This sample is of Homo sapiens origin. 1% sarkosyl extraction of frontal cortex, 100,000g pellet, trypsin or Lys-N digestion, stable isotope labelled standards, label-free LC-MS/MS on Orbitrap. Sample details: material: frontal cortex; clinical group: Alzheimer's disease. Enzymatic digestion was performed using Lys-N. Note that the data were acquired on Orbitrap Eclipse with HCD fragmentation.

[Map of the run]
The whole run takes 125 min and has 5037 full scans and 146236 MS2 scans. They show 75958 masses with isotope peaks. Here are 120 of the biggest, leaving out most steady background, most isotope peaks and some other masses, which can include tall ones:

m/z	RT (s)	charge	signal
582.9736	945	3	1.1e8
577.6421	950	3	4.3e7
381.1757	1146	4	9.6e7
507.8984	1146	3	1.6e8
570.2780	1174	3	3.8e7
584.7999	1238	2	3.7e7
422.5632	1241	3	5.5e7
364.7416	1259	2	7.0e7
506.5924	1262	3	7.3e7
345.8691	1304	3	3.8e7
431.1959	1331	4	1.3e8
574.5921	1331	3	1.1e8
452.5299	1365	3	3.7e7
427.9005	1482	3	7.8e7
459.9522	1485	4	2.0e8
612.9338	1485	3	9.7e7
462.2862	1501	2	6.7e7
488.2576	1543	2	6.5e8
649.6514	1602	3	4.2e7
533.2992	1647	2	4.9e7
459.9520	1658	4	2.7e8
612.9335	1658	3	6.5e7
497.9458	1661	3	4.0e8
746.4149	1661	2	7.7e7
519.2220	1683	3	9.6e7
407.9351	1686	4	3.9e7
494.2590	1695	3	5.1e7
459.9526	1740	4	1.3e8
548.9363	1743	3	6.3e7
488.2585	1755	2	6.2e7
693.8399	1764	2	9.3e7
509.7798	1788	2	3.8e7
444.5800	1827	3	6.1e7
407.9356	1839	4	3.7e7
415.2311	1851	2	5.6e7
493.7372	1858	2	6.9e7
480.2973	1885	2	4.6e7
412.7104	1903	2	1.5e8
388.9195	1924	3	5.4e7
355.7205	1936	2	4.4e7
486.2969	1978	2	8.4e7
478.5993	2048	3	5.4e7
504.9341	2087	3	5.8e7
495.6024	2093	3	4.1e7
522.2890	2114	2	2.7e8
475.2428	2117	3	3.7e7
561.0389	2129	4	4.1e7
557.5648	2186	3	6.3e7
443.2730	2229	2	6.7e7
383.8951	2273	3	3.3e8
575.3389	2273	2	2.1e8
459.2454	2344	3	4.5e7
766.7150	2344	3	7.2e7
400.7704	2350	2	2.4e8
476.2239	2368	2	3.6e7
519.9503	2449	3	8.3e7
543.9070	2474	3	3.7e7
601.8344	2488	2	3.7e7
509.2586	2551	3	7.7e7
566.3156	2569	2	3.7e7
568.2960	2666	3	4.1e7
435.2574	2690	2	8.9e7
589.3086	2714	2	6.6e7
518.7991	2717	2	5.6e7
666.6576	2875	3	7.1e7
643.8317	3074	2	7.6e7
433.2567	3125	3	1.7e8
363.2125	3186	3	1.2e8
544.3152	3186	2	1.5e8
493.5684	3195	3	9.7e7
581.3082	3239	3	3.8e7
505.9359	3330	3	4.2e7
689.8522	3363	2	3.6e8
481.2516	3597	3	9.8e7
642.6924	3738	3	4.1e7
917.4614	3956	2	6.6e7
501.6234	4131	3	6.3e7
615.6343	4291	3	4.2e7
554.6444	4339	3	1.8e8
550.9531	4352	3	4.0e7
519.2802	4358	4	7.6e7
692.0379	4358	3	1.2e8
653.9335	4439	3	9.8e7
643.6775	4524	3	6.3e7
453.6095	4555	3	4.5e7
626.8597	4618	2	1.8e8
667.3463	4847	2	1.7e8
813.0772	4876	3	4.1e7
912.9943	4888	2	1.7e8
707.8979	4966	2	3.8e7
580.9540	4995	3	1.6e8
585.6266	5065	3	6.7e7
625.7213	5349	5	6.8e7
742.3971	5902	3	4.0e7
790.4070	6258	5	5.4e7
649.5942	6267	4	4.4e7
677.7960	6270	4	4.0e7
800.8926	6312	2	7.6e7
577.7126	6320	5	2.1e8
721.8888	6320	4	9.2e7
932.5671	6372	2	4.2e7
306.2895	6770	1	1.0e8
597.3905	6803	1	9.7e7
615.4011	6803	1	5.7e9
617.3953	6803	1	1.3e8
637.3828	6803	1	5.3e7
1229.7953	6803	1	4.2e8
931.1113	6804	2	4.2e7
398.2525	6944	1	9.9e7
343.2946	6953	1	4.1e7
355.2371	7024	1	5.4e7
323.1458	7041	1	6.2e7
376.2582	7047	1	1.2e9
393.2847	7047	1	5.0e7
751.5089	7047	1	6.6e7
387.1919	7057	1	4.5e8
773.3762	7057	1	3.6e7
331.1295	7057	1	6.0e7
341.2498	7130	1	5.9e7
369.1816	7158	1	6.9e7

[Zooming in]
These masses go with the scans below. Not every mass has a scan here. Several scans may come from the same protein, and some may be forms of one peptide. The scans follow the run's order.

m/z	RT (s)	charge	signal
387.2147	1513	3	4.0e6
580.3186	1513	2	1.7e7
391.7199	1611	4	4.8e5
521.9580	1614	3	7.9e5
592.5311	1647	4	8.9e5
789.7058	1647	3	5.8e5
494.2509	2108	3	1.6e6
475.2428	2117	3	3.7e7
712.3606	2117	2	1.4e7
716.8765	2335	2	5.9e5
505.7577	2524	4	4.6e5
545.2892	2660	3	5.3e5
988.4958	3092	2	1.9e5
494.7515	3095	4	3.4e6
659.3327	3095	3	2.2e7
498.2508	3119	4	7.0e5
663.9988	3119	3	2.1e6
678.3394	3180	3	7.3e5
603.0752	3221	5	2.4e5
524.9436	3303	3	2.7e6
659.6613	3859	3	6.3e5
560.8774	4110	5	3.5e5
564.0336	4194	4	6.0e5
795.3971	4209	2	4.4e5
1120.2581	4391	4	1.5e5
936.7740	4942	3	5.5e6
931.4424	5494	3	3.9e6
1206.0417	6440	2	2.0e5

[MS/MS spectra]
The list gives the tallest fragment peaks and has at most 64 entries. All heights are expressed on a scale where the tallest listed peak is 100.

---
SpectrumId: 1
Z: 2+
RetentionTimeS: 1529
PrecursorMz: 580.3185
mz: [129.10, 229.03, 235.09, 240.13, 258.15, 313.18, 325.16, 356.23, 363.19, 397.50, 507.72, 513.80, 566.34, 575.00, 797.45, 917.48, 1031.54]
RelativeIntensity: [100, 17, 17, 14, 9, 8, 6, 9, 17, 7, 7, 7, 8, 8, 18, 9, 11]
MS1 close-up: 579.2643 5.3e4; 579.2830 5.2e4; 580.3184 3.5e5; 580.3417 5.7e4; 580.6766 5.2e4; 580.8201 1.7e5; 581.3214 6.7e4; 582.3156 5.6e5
Top candidate: KGGEKTPVSGSL [90%] or KLQDQALKES [5%]
More than one sequence is compatible with the scan.
Matched peaks (first sequence):
363.19 → y4
917.48 → y9
1031.54 → y11
797.45 → b8
258.15 → y3-H2O

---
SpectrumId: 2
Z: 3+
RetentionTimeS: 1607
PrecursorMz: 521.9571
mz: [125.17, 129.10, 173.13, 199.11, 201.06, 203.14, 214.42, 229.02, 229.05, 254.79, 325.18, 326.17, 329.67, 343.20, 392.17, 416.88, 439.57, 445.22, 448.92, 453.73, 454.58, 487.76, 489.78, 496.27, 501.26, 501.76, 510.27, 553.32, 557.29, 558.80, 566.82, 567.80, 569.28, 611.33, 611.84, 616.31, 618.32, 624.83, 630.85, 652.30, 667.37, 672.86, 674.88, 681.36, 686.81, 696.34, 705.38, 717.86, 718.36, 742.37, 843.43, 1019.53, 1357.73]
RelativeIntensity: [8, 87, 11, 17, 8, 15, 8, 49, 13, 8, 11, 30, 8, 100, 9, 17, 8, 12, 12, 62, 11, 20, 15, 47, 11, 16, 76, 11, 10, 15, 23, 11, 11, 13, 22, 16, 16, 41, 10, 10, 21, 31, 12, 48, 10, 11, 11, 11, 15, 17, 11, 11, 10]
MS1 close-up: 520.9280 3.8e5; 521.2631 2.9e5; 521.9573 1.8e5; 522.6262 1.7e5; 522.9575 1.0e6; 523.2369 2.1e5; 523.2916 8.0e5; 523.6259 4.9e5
Top candidate: KVDPRKDAHSNLLA [90%]
Matched peaks:
203.14 → y2
611.33 → y11++
343.20 → b3
567.80 → b10++
624.83 → b11++
681.36 → b12++
325.18 → b3-H2O
326.17 → b3-NH3
558.80 → b10-H2O++
616.31 → b11-NH3++
672.86 → b12-NH3++
705.38 → int. PRKDAH

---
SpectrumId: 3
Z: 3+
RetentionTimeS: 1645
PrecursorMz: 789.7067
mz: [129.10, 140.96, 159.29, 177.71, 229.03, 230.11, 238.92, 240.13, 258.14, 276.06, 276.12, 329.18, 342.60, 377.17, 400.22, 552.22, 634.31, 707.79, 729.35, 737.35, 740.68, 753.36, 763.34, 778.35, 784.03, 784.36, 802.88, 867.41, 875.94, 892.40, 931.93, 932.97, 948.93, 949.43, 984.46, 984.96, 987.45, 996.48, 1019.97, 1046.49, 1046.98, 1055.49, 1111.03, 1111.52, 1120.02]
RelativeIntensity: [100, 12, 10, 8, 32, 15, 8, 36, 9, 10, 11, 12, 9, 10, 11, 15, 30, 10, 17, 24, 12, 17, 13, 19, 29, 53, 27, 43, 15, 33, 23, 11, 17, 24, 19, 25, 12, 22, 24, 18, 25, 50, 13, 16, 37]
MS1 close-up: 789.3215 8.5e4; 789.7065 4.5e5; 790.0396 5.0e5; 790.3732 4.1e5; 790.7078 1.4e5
Top candidate: KEAAALGSRGSC[+57.0215]STEVEKETQE [99%]
Matched peaks:
276.12 → y2
377.17 → y3
634.31 → y5
763.34 → y6
892.40 → y16++
948.93 → y17++
984.46 → y18++
1019.97 → y19++
1055.49 → y20++
1120.02 → y21++
258.14 → b2
329.18 → b3
400.22 → b4
753.36 → b15++
802.88 → b16++
867.41 → b17++
1046.49 → b20++
1046.98 → y20-NH3++
1111.52 → y21-NH3++
240.13 → b2-H2O
987.45 → b19-NH3++
784.03 → prec-NH3+++
230.11 → int. TQ
784.36 → prec-NH3+++ isotope
949.43 → y17++ isotope
984.96 → y18++ isotope

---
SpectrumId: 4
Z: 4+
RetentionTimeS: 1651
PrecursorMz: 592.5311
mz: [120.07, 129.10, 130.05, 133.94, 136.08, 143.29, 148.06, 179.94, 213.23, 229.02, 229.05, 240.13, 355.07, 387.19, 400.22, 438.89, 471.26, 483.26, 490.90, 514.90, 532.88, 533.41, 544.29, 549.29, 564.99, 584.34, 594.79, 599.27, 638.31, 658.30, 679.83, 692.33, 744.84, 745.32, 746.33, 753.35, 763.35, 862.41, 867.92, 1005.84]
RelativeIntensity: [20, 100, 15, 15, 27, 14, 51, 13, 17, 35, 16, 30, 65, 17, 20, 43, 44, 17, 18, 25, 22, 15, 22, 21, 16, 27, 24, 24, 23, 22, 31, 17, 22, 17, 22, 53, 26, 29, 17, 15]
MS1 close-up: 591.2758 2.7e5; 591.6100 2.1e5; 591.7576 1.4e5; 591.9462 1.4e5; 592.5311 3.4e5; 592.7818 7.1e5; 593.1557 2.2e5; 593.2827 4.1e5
The same neutral mass as scan 3, at another charge and at about the same time. Shared peaks include that scan's b4, b15++ and y6.
Top candidate: KEAAALGSRGSC[+57.0215]STEVEKETQE [90%]
Matched peaks:
148.06 → y1
763.35 → y6
862.41 → y7
400.22 → b4
471.26 → b5
584.34 → b6
594.79 → b12++
638.31 → b13++
753.35 → b15++
130.05 → y1-H2O
240.13 → b2-H2O
679.83 → b14-H2O++
744.84 → b15-NH3++
387.19 → int. EKE

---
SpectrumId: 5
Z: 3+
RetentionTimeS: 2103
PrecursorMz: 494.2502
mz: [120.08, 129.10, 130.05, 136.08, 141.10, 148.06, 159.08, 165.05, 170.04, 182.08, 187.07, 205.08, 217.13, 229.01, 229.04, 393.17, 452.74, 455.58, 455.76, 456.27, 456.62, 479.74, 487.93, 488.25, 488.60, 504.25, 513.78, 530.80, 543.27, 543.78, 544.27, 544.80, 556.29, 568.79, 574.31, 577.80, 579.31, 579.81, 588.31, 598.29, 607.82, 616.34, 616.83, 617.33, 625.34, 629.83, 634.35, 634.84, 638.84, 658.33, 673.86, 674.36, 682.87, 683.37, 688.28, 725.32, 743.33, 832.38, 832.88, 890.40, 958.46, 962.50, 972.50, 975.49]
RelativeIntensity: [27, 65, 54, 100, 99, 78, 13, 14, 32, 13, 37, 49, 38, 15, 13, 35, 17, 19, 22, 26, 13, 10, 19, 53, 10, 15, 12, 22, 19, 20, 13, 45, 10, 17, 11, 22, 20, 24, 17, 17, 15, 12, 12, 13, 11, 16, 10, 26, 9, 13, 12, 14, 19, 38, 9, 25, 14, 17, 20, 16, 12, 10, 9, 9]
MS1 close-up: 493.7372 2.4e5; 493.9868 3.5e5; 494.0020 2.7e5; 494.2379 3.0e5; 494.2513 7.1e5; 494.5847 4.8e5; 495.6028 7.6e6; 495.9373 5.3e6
Top candidate: KTAE[+57.0215]NFRALSTGE [25%]
Matched peaks:
148.06 → y1
205.08 → y2
393.17 → y4
452.74 → b7++
975.49 → b8
488.25 → b8++
544.80 → b9++
588.31 → b10++
638.84 → b11++
130.05 → y1-H2O
187.07 → y2-H2O
958.46 → b8-NH3
479.74 → b8-NH3++
579.31 → b10-H2O++
579.81 → b10-NH3++
629.83 → b11-H2O++
658.33 → b12-H2O++
120.08 → F immonium

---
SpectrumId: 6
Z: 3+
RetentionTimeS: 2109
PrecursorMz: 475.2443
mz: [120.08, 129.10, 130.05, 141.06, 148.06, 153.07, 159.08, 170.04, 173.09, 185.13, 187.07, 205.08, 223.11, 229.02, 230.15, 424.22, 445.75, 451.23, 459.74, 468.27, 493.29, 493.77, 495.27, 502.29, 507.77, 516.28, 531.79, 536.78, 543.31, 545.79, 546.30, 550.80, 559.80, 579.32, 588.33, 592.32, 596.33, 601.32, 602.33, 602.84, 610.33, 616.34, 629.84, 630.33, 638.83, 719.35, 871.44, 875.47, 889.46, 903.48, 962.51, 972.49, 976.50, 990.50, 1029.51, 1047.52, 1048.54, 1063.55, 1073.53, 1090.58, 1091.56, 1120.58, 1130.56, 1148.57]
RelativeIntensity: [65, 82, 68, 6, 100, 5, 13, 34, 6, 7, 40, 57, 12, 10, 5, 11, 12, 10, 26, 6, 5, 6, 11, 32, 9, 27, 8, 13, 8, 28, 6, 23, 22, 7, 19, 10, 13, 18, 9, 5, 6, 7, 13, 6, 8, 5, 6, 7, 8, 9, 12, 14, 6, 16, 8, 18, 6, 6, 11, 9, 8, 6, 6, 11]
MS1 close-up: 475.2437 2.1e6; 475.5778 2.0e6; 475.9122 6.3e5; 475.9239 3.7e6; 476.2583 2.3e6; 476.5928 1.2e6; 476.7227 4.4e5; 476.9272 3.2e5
Top candidate: KTAENFRALSTGE [99%]
Matched peaks:
148.06 → y1
205.08 → y2
230.15 → b2
424.22 → b7++
459.74 → b8++
516.28 → b9++
559.80 → b10++
610.33 → b11++
638.83 → b12++
130.05 → y1-H2O
187.07 → y2-H2O
451.23 → b8-NH3++
507.77 → b9-NH3++
550.80 → b10-H2O++
601.32 → b11-H2O++
630.33 → b12-NH3++
141.06 → int. TG-H2O
159.08 → int. TG
173.09 → int. TA
185.13 → int. AL
120.08 → F immonium

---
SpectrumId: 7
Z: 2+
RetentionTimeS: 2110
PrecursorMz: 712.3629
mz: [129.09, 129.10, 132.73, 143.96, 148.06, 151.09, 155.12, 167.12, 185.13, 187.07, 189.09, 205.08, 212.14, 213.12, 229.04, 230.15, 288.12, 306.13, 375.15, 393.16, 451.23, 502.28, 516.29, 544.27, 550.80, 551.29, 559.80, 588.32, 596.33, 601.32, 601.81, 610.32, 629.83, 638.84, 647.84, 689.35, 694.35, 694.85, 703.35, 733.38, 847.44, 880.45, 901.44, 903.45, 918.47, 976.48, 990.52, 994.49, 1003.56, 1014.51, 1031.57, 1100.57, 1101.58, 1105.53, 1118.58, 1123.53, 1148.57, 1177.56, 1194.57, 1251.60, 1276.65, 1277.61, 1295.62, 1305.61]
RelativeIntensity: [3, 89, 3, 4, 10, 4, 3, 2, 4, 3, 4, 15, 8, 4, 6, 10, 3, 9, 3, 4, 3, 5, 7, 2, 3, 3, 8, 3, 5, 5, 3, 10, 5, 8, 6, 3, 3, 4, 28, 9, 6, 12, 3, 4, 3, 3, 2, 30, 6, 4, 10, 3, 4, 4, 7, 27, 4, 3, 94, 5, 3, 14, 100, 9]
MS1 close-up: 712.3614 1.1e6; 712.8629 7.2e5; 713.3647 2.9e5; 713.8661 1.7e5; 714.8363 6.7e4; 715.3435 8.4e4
Same neutral mass as scan 6, at another charge and at about the same time. Recurring here: scan 6's b2, b9++, b10++, b11++, b12++, y1 and y2.
Top candidate: KTAENFRALSTGE [99%]
Matched peaks:
148.06 → y1
205.08 → y2
306.13 → y3
393.16 → y4
733.38 → y7
880.45 → y8
994.49 → y9
1123.53 → y10
1194.57 → y11
1295.62 → y12
230.15 → b2
544.27 → b5
847.44 → b7
918.47 → b8
1031.57 → b9
516.29 → b9++
1118.58 → b10
559.80 → b10++
610.32 → b11++
1276.65 → b12
638.84 → b12++
187.07 → y2-H2O
288.12 → y3-H2O
375.15 → y4-H2O
976.48 → y9-H2O
1105.53 → y10-H2O
1177.56 → y11-NH3
1277.61 → y12-H2O
212.14 → b2-H2O
213.12 → b2-NH3
901.44 → b8-NH3
451.23 → b8-NH3++
1100.57 → b10-H2O
1101.58 → b10-NH3
550.80 → b10-H2O++
551.29 → b10-NH3++
601.32 → b11-H2O++
601.81 → b11-NH3++
629.83 → b12-H2O++
703.35 → prec-H2O++
185.13 → int. AL
189.09 → int. ST

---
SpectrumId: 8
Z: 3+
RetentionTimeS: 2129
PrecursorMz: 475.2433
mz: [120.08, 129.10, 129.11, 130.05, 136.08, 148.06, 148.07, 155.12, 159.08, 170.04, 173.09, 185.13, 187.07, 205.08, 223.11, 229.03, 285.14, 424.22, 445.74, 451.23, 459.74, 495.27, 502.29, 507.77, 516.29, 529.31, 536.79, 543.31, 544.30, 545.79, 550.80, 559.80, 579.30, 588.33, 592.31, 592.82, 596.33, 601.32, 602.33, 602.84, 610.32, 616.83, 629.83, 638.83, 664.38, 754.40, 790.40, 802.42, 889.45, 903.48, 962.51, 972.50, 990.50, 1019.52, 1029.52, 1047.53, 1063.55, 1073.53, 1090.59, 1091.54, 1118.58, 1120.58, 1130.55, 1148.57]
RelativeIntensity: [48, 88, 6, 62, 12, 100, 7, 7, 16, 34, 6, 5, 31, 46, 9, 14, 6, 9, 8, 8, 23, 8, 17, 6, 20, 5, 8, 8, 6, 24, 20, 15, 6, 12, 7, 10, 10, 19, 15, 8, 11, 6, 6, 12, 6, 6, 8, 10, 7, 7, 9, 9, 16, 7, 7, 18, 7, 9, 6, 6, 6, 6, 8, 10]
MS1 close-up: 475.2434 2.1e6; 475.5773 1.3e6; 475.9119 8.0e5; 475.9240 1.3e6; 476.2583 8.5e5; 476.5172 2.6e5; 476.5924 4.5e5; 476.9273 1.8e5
Same precursor as scan 6 and at about the same time. The peaks in common include scan 6's b7++, b8++, b9++, b10++, b11++, b12++, y1 and y2.
Top candidate: KTAENFRALSTGE [99%]
Matched peaks:
148.06 → y1
205.08 → y2
424.22 → b7++
459.74 → b8++
516.29 → b9++
1118.58 → b10
559.80 → b10++
610.32 → b11++
638.83 → b12++
130.05 → y1-H2O
187.07 → y2-H2O
451.23 → b8-NH3++
507.77 → b9-NH3++
550.80 → b10-H2O++
601.32 → b11-H2O++
629.83 → b12-H2O++
1090.59 → a10
159.08 → int. TG
173.09 → int. TA
185.13 → int. AL
120.08 → F immonium
129.11 → R immonium

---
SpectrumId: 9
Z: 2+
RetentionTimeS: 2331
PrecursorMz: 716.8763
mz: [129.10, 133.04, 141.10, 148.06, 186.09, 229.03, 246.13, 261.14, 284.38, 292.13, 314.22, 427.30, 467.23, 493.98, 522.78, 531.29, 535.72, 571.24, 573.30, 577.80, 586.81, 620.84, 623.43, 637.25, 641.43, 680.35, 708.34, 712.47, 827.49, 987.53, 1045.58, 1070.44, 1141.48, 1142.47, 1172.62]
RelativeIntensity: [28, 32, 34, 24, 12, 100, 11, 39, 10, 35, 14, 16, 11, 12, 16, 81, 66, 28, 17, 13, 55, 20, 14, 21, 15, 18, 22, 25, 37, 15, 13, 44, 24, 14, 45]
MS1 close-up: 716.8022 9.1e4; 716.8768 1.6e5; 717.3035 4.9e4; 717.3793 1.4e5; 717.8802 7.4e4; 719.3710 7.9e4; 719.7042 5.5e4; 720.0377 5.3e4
Top candidate: [+57.0215]-KKITIADC[+57.0215]GQLE [40%] or KK[+57.0215]ITIADC[+57.0215]GQLE [30%]
Positional isomers that this scan does not fully resolve.
Matched peaks (first sequence):
148.06 → y1
261.14 → y2
314.22 → b2
427.30 → b3
641.43 → b5
712.47 → b6
827.49 → b7
987.53 → b8
522.78 → b9++
1172.62 → b10
586.81 → b10++
623.43 → b5-H2O
577.80 → b10-H2O++
133.04 → C(cam) immonium

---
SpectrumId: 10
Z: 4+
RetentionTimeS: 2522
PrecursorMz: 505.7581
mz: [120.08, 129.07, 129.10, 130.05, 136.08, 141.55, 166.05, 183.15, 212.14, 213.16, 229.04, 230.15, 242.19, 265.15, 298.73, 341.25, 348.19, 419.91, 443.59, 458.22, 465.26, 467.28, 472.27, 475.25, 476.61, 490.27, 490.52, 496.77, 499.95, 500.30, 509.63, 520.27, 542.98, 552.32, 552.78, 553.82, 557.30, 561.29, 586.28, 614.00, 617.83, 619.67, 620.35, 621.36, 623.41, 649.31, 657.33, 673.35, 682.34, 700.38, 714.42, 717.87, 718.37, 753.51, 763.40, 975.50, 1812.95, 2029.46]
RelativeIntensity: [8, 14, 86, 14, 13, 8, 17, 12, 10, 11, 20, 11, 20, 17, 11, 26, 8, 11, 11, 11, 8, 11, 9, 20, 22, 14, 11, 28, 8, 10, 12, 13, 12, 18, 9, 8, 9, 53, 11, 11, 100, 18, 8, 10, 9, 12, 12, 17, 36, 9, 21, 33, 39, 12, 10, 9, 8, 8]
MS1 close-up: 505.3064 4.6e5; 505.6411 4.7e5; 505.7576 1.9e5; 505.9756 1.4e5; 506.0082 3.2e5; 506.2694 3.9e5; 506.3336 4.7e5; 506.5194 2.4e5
Top candidate: KEEAQAEIEQYRLQRE [90%]
Matched peaks:
496.77 → y7++
561.29 → y8++
617.83 → y9++
682.34 → y10++
717.87 → y11++
458.22 → b4
586.28 → b5
657.33 → b6
130.05 → y1-H2O
975.50 → y7-NH3
552.78 → y8-NH3++
673.35 → y10-H2O++
230.15 → a2
136.08 → Y immonium
718.37 → y11++ isotope

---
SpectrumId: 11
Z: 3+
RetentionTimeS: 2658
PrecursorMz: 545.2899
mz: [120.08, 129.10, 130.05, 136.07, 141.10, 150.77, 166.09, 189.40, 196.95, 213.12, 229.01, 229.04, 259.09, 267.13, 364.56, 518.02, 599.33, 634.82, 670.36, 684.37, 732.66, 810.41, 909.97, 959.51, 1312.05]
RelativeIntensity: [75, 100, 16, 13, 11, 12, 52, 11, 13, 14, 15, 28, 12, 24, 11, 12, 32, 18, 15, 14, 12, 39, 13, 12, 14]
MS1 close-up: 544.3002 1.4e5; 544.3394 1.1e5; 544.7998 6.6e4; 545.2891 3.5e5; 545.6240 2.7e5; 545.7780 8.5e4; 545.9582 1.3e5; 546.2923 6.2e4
Top candidate: KIVEEPQSNRSVTF [90%]
Matched peaks:
166.09 → y1
267.13 → y2
810.41 → y7
599.33 → b5
634.82 → b11++
684.37 → b12++
120.08 → F immonium

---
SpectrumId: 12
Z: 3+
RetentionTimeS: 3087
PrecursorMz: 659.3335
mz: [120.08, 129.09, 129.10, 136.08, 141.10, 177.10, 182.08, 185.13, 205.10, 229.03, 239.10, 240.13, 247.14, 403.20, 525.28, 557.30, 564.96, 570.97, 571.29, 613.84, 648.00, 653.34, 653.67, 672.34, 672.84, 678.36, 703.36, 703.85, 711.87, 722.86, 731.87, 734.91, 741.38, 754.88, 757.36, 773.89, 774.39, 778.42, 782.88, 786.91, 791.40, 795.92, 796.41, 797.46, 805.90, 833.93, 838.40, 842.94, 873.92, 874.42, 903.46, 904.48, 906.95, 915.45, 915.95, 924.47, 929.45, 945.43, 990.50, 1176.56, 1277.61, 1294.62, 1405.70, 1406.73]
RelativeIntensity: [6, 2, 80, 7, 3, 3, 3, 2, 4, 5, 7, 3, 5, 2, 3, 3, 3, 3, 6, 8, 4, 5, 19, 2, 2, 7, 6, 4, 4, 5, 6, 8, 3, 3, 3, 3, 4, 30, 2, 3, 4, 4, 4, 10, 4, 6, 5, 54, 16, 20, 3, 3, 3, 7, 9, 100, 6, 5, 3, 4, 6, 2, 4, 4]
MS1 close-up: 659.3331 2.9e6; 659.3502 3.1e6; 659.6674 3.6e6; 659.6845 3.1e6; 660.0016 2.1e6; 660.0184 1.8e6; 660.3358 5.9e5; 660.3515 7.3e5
Top candidate: KTAENFRALSTGEKGFGY [99%]
Matched peaks:
182.08 → y1
239.10 → y2
571.29 → y5
757.36 → y7
945.43 → y9
773.89 → y14++
838.40 → y15++
873.92 → y16++
924.47 → y17++
1405.70 → b13
703.36 → b13++
795.92 → b15++
915.45 → y17-H2O++
915.95 → y17-NH3++
786.91 → b15-H2O++
653.34 → prec-H2O+++
653.67 → prec-NH3+++
120.08 → F immonium
136.08 → Y immonium
774.39 → y14++ isotope
874.42 → y16++ isotope

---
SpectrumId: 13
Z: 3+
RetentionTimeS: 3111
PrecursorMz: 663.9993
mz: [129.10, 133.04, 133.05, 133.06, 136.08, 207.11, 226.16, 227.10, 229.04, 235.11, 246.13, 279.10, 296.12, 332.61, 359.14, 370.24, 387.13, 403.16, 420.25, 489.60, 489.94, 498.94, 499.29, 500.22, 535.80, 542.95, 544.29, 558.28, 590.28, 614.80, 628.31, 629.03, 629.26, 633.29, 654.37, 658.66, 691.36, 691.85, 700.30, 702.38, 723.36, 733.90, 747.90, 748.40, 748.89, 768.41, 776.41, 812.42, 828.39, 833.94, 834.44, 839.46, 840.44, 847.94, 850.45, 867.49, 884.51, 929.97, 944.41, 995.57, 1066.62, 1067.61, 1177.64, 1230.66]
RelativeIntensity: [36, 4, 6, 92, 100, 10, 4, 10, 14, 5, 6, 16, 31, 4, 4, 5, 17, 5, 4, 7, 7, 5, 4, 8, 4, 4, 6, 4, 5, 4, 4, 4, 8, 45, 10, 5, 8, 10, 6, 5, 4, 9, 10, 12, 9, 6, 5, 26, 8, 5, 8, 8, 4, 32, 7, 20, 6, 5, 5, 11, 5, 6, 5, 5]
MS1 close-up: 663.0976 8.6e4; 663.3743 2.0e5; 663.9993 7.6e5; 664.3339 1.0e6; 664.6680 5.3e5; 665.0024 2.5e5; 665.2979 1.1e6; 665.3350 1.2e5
Top candidate: KLQFHNVKPEC[+57.0215]LEAYN [99%]
Matched peaks:
133.06 → y1
296.12 → y2
370.24 → b3
654.37 → b5
768.41 → b6
867.49 → b7
995.57 → b8
691.36 → b11++
747.90 → b12++
812.42 → b13++
847.94 → b14++
279.10 → y2-NH3
850.45 → b7-NH3
207.11 → int. AY-CO
226.16 → int. KP
227.10 → int. PE
235.11 → int. AY
387.13 → int. PEC[+57.0215]
403.16 → int. EC[+57.0215]L
500.22 → int. PEC[+57.0215]L
629.26 → int. PEC[+57.0215]LE
700.30 → int. PEC[+57.0215]LEA
133.04 → C(cam) immonium
136.08 → Y immonium
748.40 → b12++ isotope

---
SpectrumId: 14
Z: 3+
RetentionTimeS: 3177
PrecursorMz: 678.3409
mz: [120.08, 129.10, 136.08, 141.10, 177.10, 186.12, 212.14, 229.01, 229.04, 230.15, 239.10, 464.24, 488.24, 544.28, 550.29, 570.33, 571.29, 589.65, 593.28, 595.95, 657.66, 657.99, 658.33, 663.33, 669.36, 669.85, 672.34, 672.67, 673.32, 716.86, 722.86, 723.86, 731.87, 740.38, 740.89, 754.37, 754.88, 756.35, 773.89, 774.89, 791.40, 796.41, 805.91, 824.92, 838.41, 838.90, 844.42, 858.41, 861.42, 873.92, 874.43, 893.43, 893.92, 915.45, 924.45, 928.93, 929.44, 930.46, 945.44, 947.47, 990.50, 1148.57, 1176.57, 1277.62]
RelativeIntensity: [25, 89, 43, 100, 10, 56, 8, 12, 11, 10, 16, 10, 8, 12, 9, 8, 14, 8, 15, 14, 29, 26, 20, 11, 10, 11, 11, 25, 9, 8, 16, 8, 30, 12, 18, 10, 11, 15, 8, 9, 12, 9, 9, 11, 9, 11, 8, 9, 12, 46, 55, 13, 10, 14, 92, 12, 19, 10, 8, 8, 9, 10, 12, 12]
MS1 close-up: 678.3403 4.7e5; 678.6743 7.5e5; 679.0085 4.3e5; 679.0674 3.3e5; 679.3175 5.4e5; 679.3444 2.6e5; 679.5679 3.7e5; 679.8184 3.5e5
Against scan 12, the neutral mass is about 57.02 Da heavier. Recurring here: that scan's y2, y5, y9, y14++, y15++, y16++ and y17++. Shifted by that mass, divided by the ion's charge: scan 12's b13++ to 731.87.
Top candidate: K[+57.0215]TAENFRALSTGEKGFGY [70%] or [+57.0215]-KTAENFRALSTGEKGFGY [15%]
Positional isomers that this scan does not fully resolve.
Matched peaks (first sequence):
239.10 → y2
571.29 → y5
858.41 → y8
945.44 → y9
716.86 → y13++
773.89 → y14++
838.41 → y15++
873.92 → y16++
924.45 → y17++
731.87 → b13++
915.45 → y17-H2O++
658.33 → b12-H2O++
722.86 → b13-H2O++
672.34 → prec-H2O+++
672.67 → prec-NH3+++
120.08 → F immonium
136.08 → Y immonium
838.90 → y15++ isotope
874.43 → y16++ isotope

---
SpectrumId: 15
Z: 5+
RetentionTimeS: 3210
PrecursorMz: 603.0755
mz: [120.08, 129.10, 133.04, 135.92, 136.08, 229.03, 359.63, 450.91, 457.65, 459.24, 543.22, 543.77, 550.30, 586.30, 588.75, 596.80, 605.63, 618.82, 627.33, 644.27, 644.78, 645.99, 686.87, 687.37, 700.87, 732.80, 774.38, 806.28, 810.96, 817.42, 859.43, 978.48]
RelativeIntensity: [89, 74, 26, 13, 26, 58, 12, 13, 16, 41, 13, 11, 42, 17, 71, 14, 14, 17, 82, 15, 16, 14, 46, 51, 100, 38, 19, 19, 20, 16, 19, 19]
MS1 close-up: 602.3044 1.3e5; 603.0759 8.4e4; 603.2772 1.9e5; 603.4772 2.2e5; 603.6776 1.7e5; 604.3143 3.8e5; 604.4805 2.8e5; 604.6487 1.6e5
Top candidate: KGSC[+57.0215]FHRIIPGFM[+15.9949]C[+57.0215]QGGDFTRHN[+0.9840]GTGG [50%]
Matched peaks:
543.22 → y6
588.75 → y12++
732.80 → y14++
550.30 → b9++
627.33 → b11++
700.87 → b12++
774.38 → b13++
644.27 → y13-NH3++
618.82 → b11-NH3++
120.08 → F immonium
133.04 → C(cam) immonium
644.78 → y13-NH3++ isotope

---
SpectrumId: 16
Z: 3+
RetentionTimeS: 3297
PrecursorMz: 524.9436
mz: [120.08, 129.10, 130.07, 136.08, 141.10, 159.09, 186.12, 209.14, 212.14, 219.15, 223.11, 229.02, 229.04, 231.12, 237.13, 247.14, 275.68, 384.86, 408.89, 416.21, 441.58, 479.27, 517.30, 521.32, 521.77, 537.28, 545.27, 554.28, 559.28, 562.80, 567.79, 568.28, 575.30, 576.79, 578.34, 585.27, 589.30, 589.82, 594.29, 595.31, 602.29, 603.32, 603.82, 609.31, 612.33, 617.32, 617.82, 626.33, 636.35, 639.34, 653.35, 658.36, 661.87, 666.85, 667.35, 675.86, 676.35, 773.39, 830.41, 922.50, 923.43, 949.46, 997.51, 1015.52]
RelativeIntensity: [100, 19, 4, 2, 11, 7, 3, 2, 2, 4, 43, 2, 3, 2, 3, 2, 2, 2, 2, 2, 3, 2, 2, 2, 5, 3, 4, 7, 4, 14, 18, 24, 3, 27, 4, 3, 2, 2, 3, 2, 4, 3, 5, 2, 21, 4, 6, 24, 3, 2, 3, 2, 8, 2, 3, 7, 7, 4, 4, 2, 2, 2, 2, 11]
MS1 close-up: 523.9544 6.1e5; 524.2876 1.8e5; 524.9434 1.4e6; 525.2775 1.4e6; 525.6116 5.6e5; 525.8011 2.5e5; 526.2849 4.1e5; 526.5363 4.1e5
Top candidate: KTEWLDGK[+57.0215]HVVFG [30%] or KTE[+57.0215]WLDGKHVVFG [30%]
Positional isomers that this scan does not fully resolve.
Matched peaks (first sequence):
223.11 → y2
545.27 → b4
773.39 → b6
830.41 → b7
1015.52 → b8
576.79 → b9++
626.33 → b10++
675.86 → b11++
212.14 → b2-H2O
997.51 → b8-H2O
567.79 → b9-H2O++
568.28 → b9-NH3++
617.32 → b10-H2O++
617.82 → b10-NH3++
666.85 → b11-H2O++
667.35 → b11-NH3++
209.14 → int. HV-CO
219.15 → int. VF-CO
237.13 → int. HV
247.14 → int. VF
479.27 → int. GK[+57.0215]HV
521.32 → int. K[+57.0215]HVV
120.08 → F immonium
159.09 → W immonium

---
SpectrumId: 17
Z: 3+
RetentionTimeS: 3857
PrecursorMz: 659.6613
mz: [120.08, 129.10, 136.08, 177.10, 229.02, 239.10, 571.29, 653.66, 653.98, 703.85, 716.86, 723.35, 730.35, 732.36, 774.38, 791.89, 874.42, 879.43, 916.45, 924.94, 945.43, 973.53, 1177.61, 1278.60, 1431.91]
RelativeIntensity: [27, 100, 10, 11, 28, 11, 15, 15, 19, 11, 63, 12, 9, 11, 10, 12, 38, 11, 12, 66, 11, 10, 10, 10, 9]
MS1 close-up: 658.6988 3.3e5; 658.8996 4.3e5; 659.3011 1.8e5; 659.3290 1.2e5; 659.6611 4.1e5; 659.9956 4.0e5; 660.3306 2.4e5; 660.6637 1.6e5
Relative to scan 12, the neutral mass is about 0.98 Da heavier. Shared peaks include scan 12's y2, y5 and y9. Shifted by that mass, divided by the ion's charge: scan 12's b13++ to 703.85, y14++ to 774.38, y16++ to 874.42, y17++ to 924.94.
Top candidate: KTAEN[+0.9840]FRALSTGEKGFGY [90%]
Matched peaks:
239.10 → y2
571.29 → y5
945.43 → y9
716.86 → y13++
774.38 → y14++
874.42 → y16++
924.94 → y17++
703.85 → b13++
653.66 → prec-H2O+++
653.98 → prec-NH3+++
120.08 → F immonium
136.08 → Y immonium

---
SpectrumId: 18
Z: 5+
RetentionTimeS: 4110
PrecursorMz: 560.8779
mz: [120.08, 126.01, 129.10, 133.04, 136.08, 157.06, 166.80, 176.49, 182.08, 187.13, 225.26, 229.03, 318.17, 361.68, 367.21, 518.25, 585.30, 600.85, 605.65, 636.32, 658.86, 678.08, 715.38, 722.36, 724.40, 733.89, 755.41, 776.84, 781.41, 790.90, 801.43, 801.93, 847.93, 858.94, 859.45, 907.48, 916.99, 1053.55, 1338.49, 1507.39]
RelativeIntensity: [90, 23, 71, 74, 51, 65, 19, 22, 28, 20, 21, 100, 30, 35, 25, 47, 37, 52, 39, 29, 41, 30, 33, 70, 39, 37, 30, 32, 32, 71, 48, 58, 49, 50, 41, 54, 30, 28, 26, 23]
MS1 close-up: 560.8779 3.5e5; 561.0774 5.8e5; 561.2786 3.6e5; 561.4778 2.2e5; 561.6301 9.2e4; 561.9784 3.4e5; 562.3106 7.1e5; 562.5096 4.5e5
Top candidate: KHTGPNSPDTANDGFVRLRGLPFGC[+57.0215]S [60%]
Matched peaks:
790.90 → y14++
847.93 → y15++
367.21 → b3
318.17 → b6++
722.36 → b7
361.68 → b7++
518.25 → b10++
724.40 → y13-H2O++
120.08 → F immonium
133.04 → C(cam) immonium

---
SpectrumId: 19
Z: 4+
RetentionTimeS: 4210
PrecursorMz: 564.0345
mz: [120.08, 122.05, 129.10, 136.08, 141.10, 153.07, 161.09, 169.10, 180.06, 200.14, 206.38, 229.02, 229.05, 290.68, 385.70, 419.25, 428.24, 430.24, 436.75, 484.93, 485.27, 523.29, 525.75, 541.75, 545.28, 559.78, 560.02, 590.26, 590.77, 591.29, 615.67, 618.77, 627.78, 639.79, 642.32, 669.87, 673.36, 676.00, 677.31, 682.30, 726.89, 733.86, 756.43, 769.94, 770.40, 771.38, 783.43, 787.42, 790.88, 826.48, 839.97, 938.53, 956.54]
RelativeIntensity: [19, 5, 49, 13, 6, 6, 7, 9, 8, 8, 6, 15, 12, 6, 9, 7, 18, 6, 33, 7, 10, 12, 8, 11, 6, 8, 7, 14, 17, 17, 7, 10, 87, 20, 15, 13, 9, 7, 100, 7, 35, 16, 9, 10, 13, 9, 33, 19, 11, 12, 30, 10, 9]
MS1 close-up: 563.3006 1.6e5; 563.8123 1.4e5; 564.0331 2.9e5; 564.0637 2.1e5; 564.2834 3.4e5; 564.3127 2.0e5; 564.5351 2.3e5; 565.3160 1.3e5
Top candidate: KVKEGMNIVEAMERFGSRN[+0.9840]G [75%]
Matched peaks:
627.78 → y11++
677.31 → y12++
733.86 → y13++
790.88 → y14++
676.00 → y18+++
787.42 → b7
618.77 → y11-H2O++
385.70 → b7-NH3++
559.78 → prec-NH3++++
120.08 → F immonium

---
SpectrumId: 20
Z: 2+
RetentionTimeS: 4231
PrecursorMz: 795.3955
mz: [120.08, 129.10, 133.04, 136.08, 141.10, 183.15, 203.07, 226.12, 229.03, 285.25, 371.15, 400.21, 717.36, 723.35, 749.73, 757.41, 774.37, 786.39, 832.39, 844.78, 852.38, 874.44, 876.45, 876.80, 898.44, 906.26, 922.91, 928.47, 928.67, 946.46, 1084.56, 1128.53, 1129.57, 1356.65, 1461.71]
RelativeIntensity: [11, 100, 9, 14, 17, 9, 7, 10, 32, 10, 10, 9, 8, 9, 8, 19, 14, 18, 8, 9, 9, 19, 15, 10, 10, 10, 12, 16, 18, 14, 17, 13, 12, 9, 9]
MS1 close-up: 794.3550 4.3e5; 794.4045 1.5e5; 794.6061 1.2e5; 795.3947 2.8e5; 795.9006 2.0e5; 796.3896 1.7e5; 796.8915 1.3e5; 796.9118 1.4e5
Top candidate: KTVTDFC[+57.0215]YLLDKS [90%]
Matched peaks:
898.44 → y7
1461.71 → y12
852.38 → b7
1128.53 → b9
1356.65 → b11
786.39 → prec-H2O++
120.08 → F immonium
133.04 → C(cam) immonium
136.08 → Y immonium

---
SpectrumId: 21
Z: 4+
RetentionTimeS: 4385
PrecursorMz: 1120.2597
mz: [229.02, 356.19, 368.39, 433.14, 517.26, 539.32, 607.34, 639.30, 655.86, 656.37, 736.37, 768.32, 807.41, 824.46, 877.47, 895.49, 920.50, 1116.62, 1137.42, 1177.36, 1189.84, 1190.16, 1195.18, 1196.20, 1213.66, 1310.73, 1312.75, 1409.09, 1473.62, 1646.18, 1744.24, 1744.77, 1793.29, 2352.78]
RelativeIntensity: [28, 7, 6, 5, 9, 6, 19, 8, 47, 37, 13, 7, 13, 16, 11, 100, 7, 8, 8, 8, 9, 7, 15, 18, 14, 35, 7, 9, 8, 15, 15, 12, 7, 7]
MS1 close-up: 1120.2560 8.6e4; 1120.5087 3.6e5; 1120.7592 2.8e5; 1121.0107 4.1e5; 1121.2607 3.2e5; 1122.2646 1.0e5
Top candidate: KTASEPPLAPPVSEEEDEEEEEEEDENEPPPVIAPRPEHT [90%]
Matched peaks:
736.37 → y6
807.41 → y7
920.50 → y8
1116.62 → y10
1213.66 → y11
607.34 → y11++
1310.73 → y12
655.86 → y12++
1195.18 → y31+++
517.26 → b5
356.19 → b7++
824.46 → b8
895.49 → b9
877.47 → b9-H2O

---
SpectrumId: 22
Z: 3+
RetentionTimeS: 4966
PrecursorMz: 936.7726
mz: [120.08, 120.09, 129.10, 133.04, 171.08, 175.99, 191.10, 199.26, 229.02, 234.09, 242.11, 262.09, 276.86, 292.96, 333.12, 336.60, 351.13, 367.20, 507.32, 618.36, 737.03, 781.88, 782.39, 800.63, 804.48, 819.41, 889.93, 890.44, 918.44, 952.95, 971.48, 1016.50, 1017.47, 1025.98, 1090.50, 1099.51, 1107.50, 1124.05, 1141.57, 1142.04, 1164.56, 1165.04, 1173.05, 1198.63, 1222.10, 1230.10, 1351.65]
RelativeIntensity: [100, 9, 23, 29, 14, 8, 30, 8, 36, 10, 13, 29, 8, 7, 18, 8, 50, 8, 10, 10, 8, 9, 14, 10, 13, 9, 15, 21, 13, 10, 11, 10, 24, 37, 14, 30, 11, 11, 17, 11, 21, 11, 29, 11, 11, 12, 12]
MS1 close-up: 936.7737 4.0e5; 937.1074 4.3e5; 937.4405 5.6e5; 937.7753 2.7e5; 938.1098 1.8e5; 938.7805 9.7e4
Top candidate: KHTGPGILSM[+15.9949]ANAGPNTN[+0.9840]GSQFFIC[+57.0215]TA [45%] or KHTGPGILSM[+15.9949]ANAGPN[+0.9840]TNGSQFFIC[+57.0215]TA [25%] or KHTGPGILSM[+15.9949]AN[+0.9840]AGPNTNGSQFFIC[+57.0215]TA [20%]
Positional isomers that this scan does not fully resolve.
Matched peaks (first sequence):
191.10 → y2
351.13 → y3
367.20 → b3
804.48 → b8
889.93 → b18++
918.44 → b19++
1025.98 → b21++
1099.51 → b22++
1173.05 → b23++
333.12 → y3-H2O
952.95 → b20-H2O++
1017.47 → b21-NH3++
234.09 → int. C[+57.0215]T-CO
262.09 → int. C[+57.0215]T
120.08 → F immonium
133.04 → C(cam) immonium

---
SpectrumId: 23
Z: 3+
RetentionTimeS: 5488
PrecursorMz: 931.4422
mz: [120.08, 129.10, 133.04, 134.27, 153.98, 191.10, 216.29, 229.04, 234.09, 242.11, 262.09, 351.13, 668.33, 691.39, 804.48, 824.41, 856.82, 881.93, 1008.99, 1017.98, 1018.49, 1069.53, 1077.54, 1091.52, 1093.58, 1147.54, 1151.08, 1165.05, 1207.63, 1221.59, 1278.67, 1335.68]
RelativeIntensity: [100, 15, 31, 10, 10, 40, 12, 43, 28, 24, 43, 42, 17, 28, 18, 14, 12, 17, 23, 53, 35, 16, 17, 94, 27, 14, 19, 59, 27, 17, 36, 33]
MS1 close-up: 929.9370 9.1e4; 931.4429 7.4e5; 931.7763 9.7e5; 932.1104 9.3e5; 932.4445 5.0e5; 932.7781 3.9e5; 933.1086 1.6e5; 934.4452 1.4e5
Top candidate: KHTGPGILSMANAGPNTN[+0.9840]GSQFFIC[+57.0215]TA [90%] or KHTGPGILSMANAGPN[+0.9840]TNGSQFFIC[+57.0215]TA [5%]
Positional isomers that this scan does not fully resolve.
Matched peaks (first sequence):
191.10 → y2
351.13 → y3
691.39 → b7
804.48 → b8
1093.58 → b11
1207.63 → b12
1278.67 → b13
1335.68 → b14
824.41 → b17++
881.93 → b18++
1017.98 → b21++
1091.52 → b22++
1165.05 → b23++
1221.59 → b24++
1008.99 → b21-H2O++
234.09 → int. C[+57.0215]T-CO
262.09 → int. C[+57.0215]T
120.08 → F immonium
133.04 → C(cam) immonium

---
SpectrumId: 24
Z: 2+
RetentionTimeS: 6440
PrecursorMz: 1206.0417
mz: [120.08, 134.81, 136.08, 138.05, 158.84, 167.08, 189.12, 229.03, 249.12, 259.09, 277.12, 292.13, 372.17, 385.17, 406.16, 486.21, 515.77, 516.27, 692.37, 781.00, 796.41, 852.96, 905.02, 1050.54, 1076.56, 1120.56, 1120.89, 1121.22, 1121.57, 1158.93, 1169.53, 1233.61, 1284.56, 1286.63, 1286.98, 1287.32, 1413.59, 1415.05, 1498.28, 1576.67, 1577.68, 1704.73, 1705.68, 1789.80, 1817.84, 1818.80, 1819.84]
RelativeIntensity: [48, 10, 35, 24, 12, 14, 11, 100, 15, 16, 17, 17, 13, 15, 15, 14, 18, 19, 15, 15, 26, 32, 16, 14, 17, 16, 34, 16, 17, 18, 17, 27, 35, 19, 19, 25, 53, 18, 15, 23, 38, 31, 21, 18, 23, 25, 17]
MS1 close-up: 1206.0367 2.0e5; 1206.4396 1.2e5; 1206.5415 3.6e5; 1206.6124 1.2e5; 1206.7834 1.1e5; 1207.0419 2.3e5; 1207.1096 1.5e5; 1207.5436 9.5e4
Top candidate: [+42.0106]-ASTTTC[+57.0215]TRFTDEYQLFEELG [90%]
Matched peaks:
189.12 → y2
1169.53 → b10
1284.56 → b11
1413.59 → b12
1576.67 → b13
1704.73 → b14
1817.84 → b15
120.08 → F immonium
136.08 → Y immonium
1577.68 → b13 isotope

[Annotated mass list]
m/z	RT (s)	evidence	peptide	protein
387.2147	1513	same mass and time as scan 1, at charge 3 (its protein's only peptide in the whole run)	KGGEKTPVSGSL	THOC2 (rests on one peptide)
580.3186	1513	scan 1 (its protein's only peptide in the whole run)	KGGEKTPVSGSL	THOC2 (rests on one peptide)
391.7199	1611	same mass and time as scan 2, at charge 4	KVDPRKDAHSNLLA	NIPSNAP2
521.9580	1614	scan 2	KVDPRKDAHSNLLA	NIPSNAP2
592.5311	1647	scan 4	KEAAALGSRGSC[+57.0215]STEVEKETQE	ATP6V1G1
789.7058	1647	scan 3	KEAAALGSRGSC[+57.0215]STEVEKETQE	ATP6V1G1
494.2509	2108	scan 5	KTAE[+57.0215]NFRALSTGE (only a guess)	PPIA (or a close relative), if the peptide is right
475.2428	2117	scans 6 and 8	KTAENFRALSTGE	PPIA (or a close relative)
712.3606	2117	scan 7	KTAENFRALSTGE	PPIA (or a close relative)
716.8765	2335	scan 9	[+57.0215]-KKITIADC[+57.0215]GQLE (only a guess)	PPIA, if the peptide is right
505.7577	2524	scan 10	KEEAQAEIEQYRLQRE	ATP6V1G1
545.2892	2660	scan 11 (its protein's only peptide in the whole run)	KIVEEPQSNRSVTF	OXSR1 (rests on one peptide)
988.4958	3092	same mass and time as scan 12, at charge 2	KTAENFRALSTGEKGFGY	PPIA
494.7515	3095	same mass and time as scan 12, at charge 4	KTAENFRALSTGEKGFGY	PPIA
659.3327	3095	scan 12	KTAENFRALSTGEKGFGY	PPIA
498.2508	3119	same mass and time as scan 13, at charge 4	KLQFHNVKPEC[+57.0215]LEAYN	NIPSNAP2
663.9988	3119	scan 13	KLQFHNVKPEC[+57.0215]LEAYN	NIPSNAP2
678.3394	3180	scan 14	K[+57.0215]TAENFRALSTGEKGFGY (site uncertain)	PPIA
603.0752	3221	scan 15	KGSC[+57.0215]FHRIIPGFM[+15.9949]C[+57.0215]QGGDFTRHN[+0.9840]GTGG (uncertain)	PPIA, if the peptide is right
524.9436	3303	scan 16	KTEWLDGK[+57.0215]HVVFG (only a guess)	PPIA, if the peptide is right
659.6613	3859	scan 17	KTAEN[+0.9840]FRALSTGEKGFGY	PPIA
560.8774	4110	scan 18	KHTGPNSPDTANDGFVRLRGLPFGC[+57.0215]S (uncertain)	HNRNPH1 (or a close relative), if the peptide is right
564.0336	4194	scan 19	KVKEGMNIVEAMERFGSRN[+0.9840]G (uncertain)	PPIA, if the peptide is right
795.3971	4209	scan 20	KTVTDFC[+57.0215]YLLDKS	SCAI
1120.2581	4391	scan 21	KTASEPPLAPPVSEEEDEEEEEEEDENEPPPVIAPRPEHT	PAK3
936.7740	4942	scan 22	KHTGPGILSM[+15.9949]ANAGPNTN[+0.9840]GSQFFIC[+57.0215]TA (site uncertain)	PPIA
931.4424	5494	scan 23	KHTGPGILSMANAGPNTN[+0.9840]GSQFFIC[+57.0215]TA (site uncertain)	PPIA
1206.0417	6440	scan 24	[+42.0106]-ASTTTC[+57.0215]TRFTDEYQLFEELG	CAMK2D

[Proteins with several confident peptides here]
- Scans 2 and 13: 2 peptides of Protein NipSnap homolog 2 (NIPSNAP2, O75323). These scans cover residues 53-66 and 75-90 of its 286 residues.
- Scans 3, 4 and 10: 2 peptides of V-type proton ATPase subunit G 1 (ATP6V1G1, O75348). These scans cover residues 37-52 and 58-79 of its 118 residues.
- Scans 6, 7, 8, 12, 14, 17, 22 and 23: 3 peptides of Peptidyl-prolyl cis-trans isomerase A (PPIA, P62937). These scans cover residues 31-48 and 91-117 of its 165 residues. 1 of the peptides could also come from a close relative. Scans 5, 9, 15, 16 and 19 may belong here too.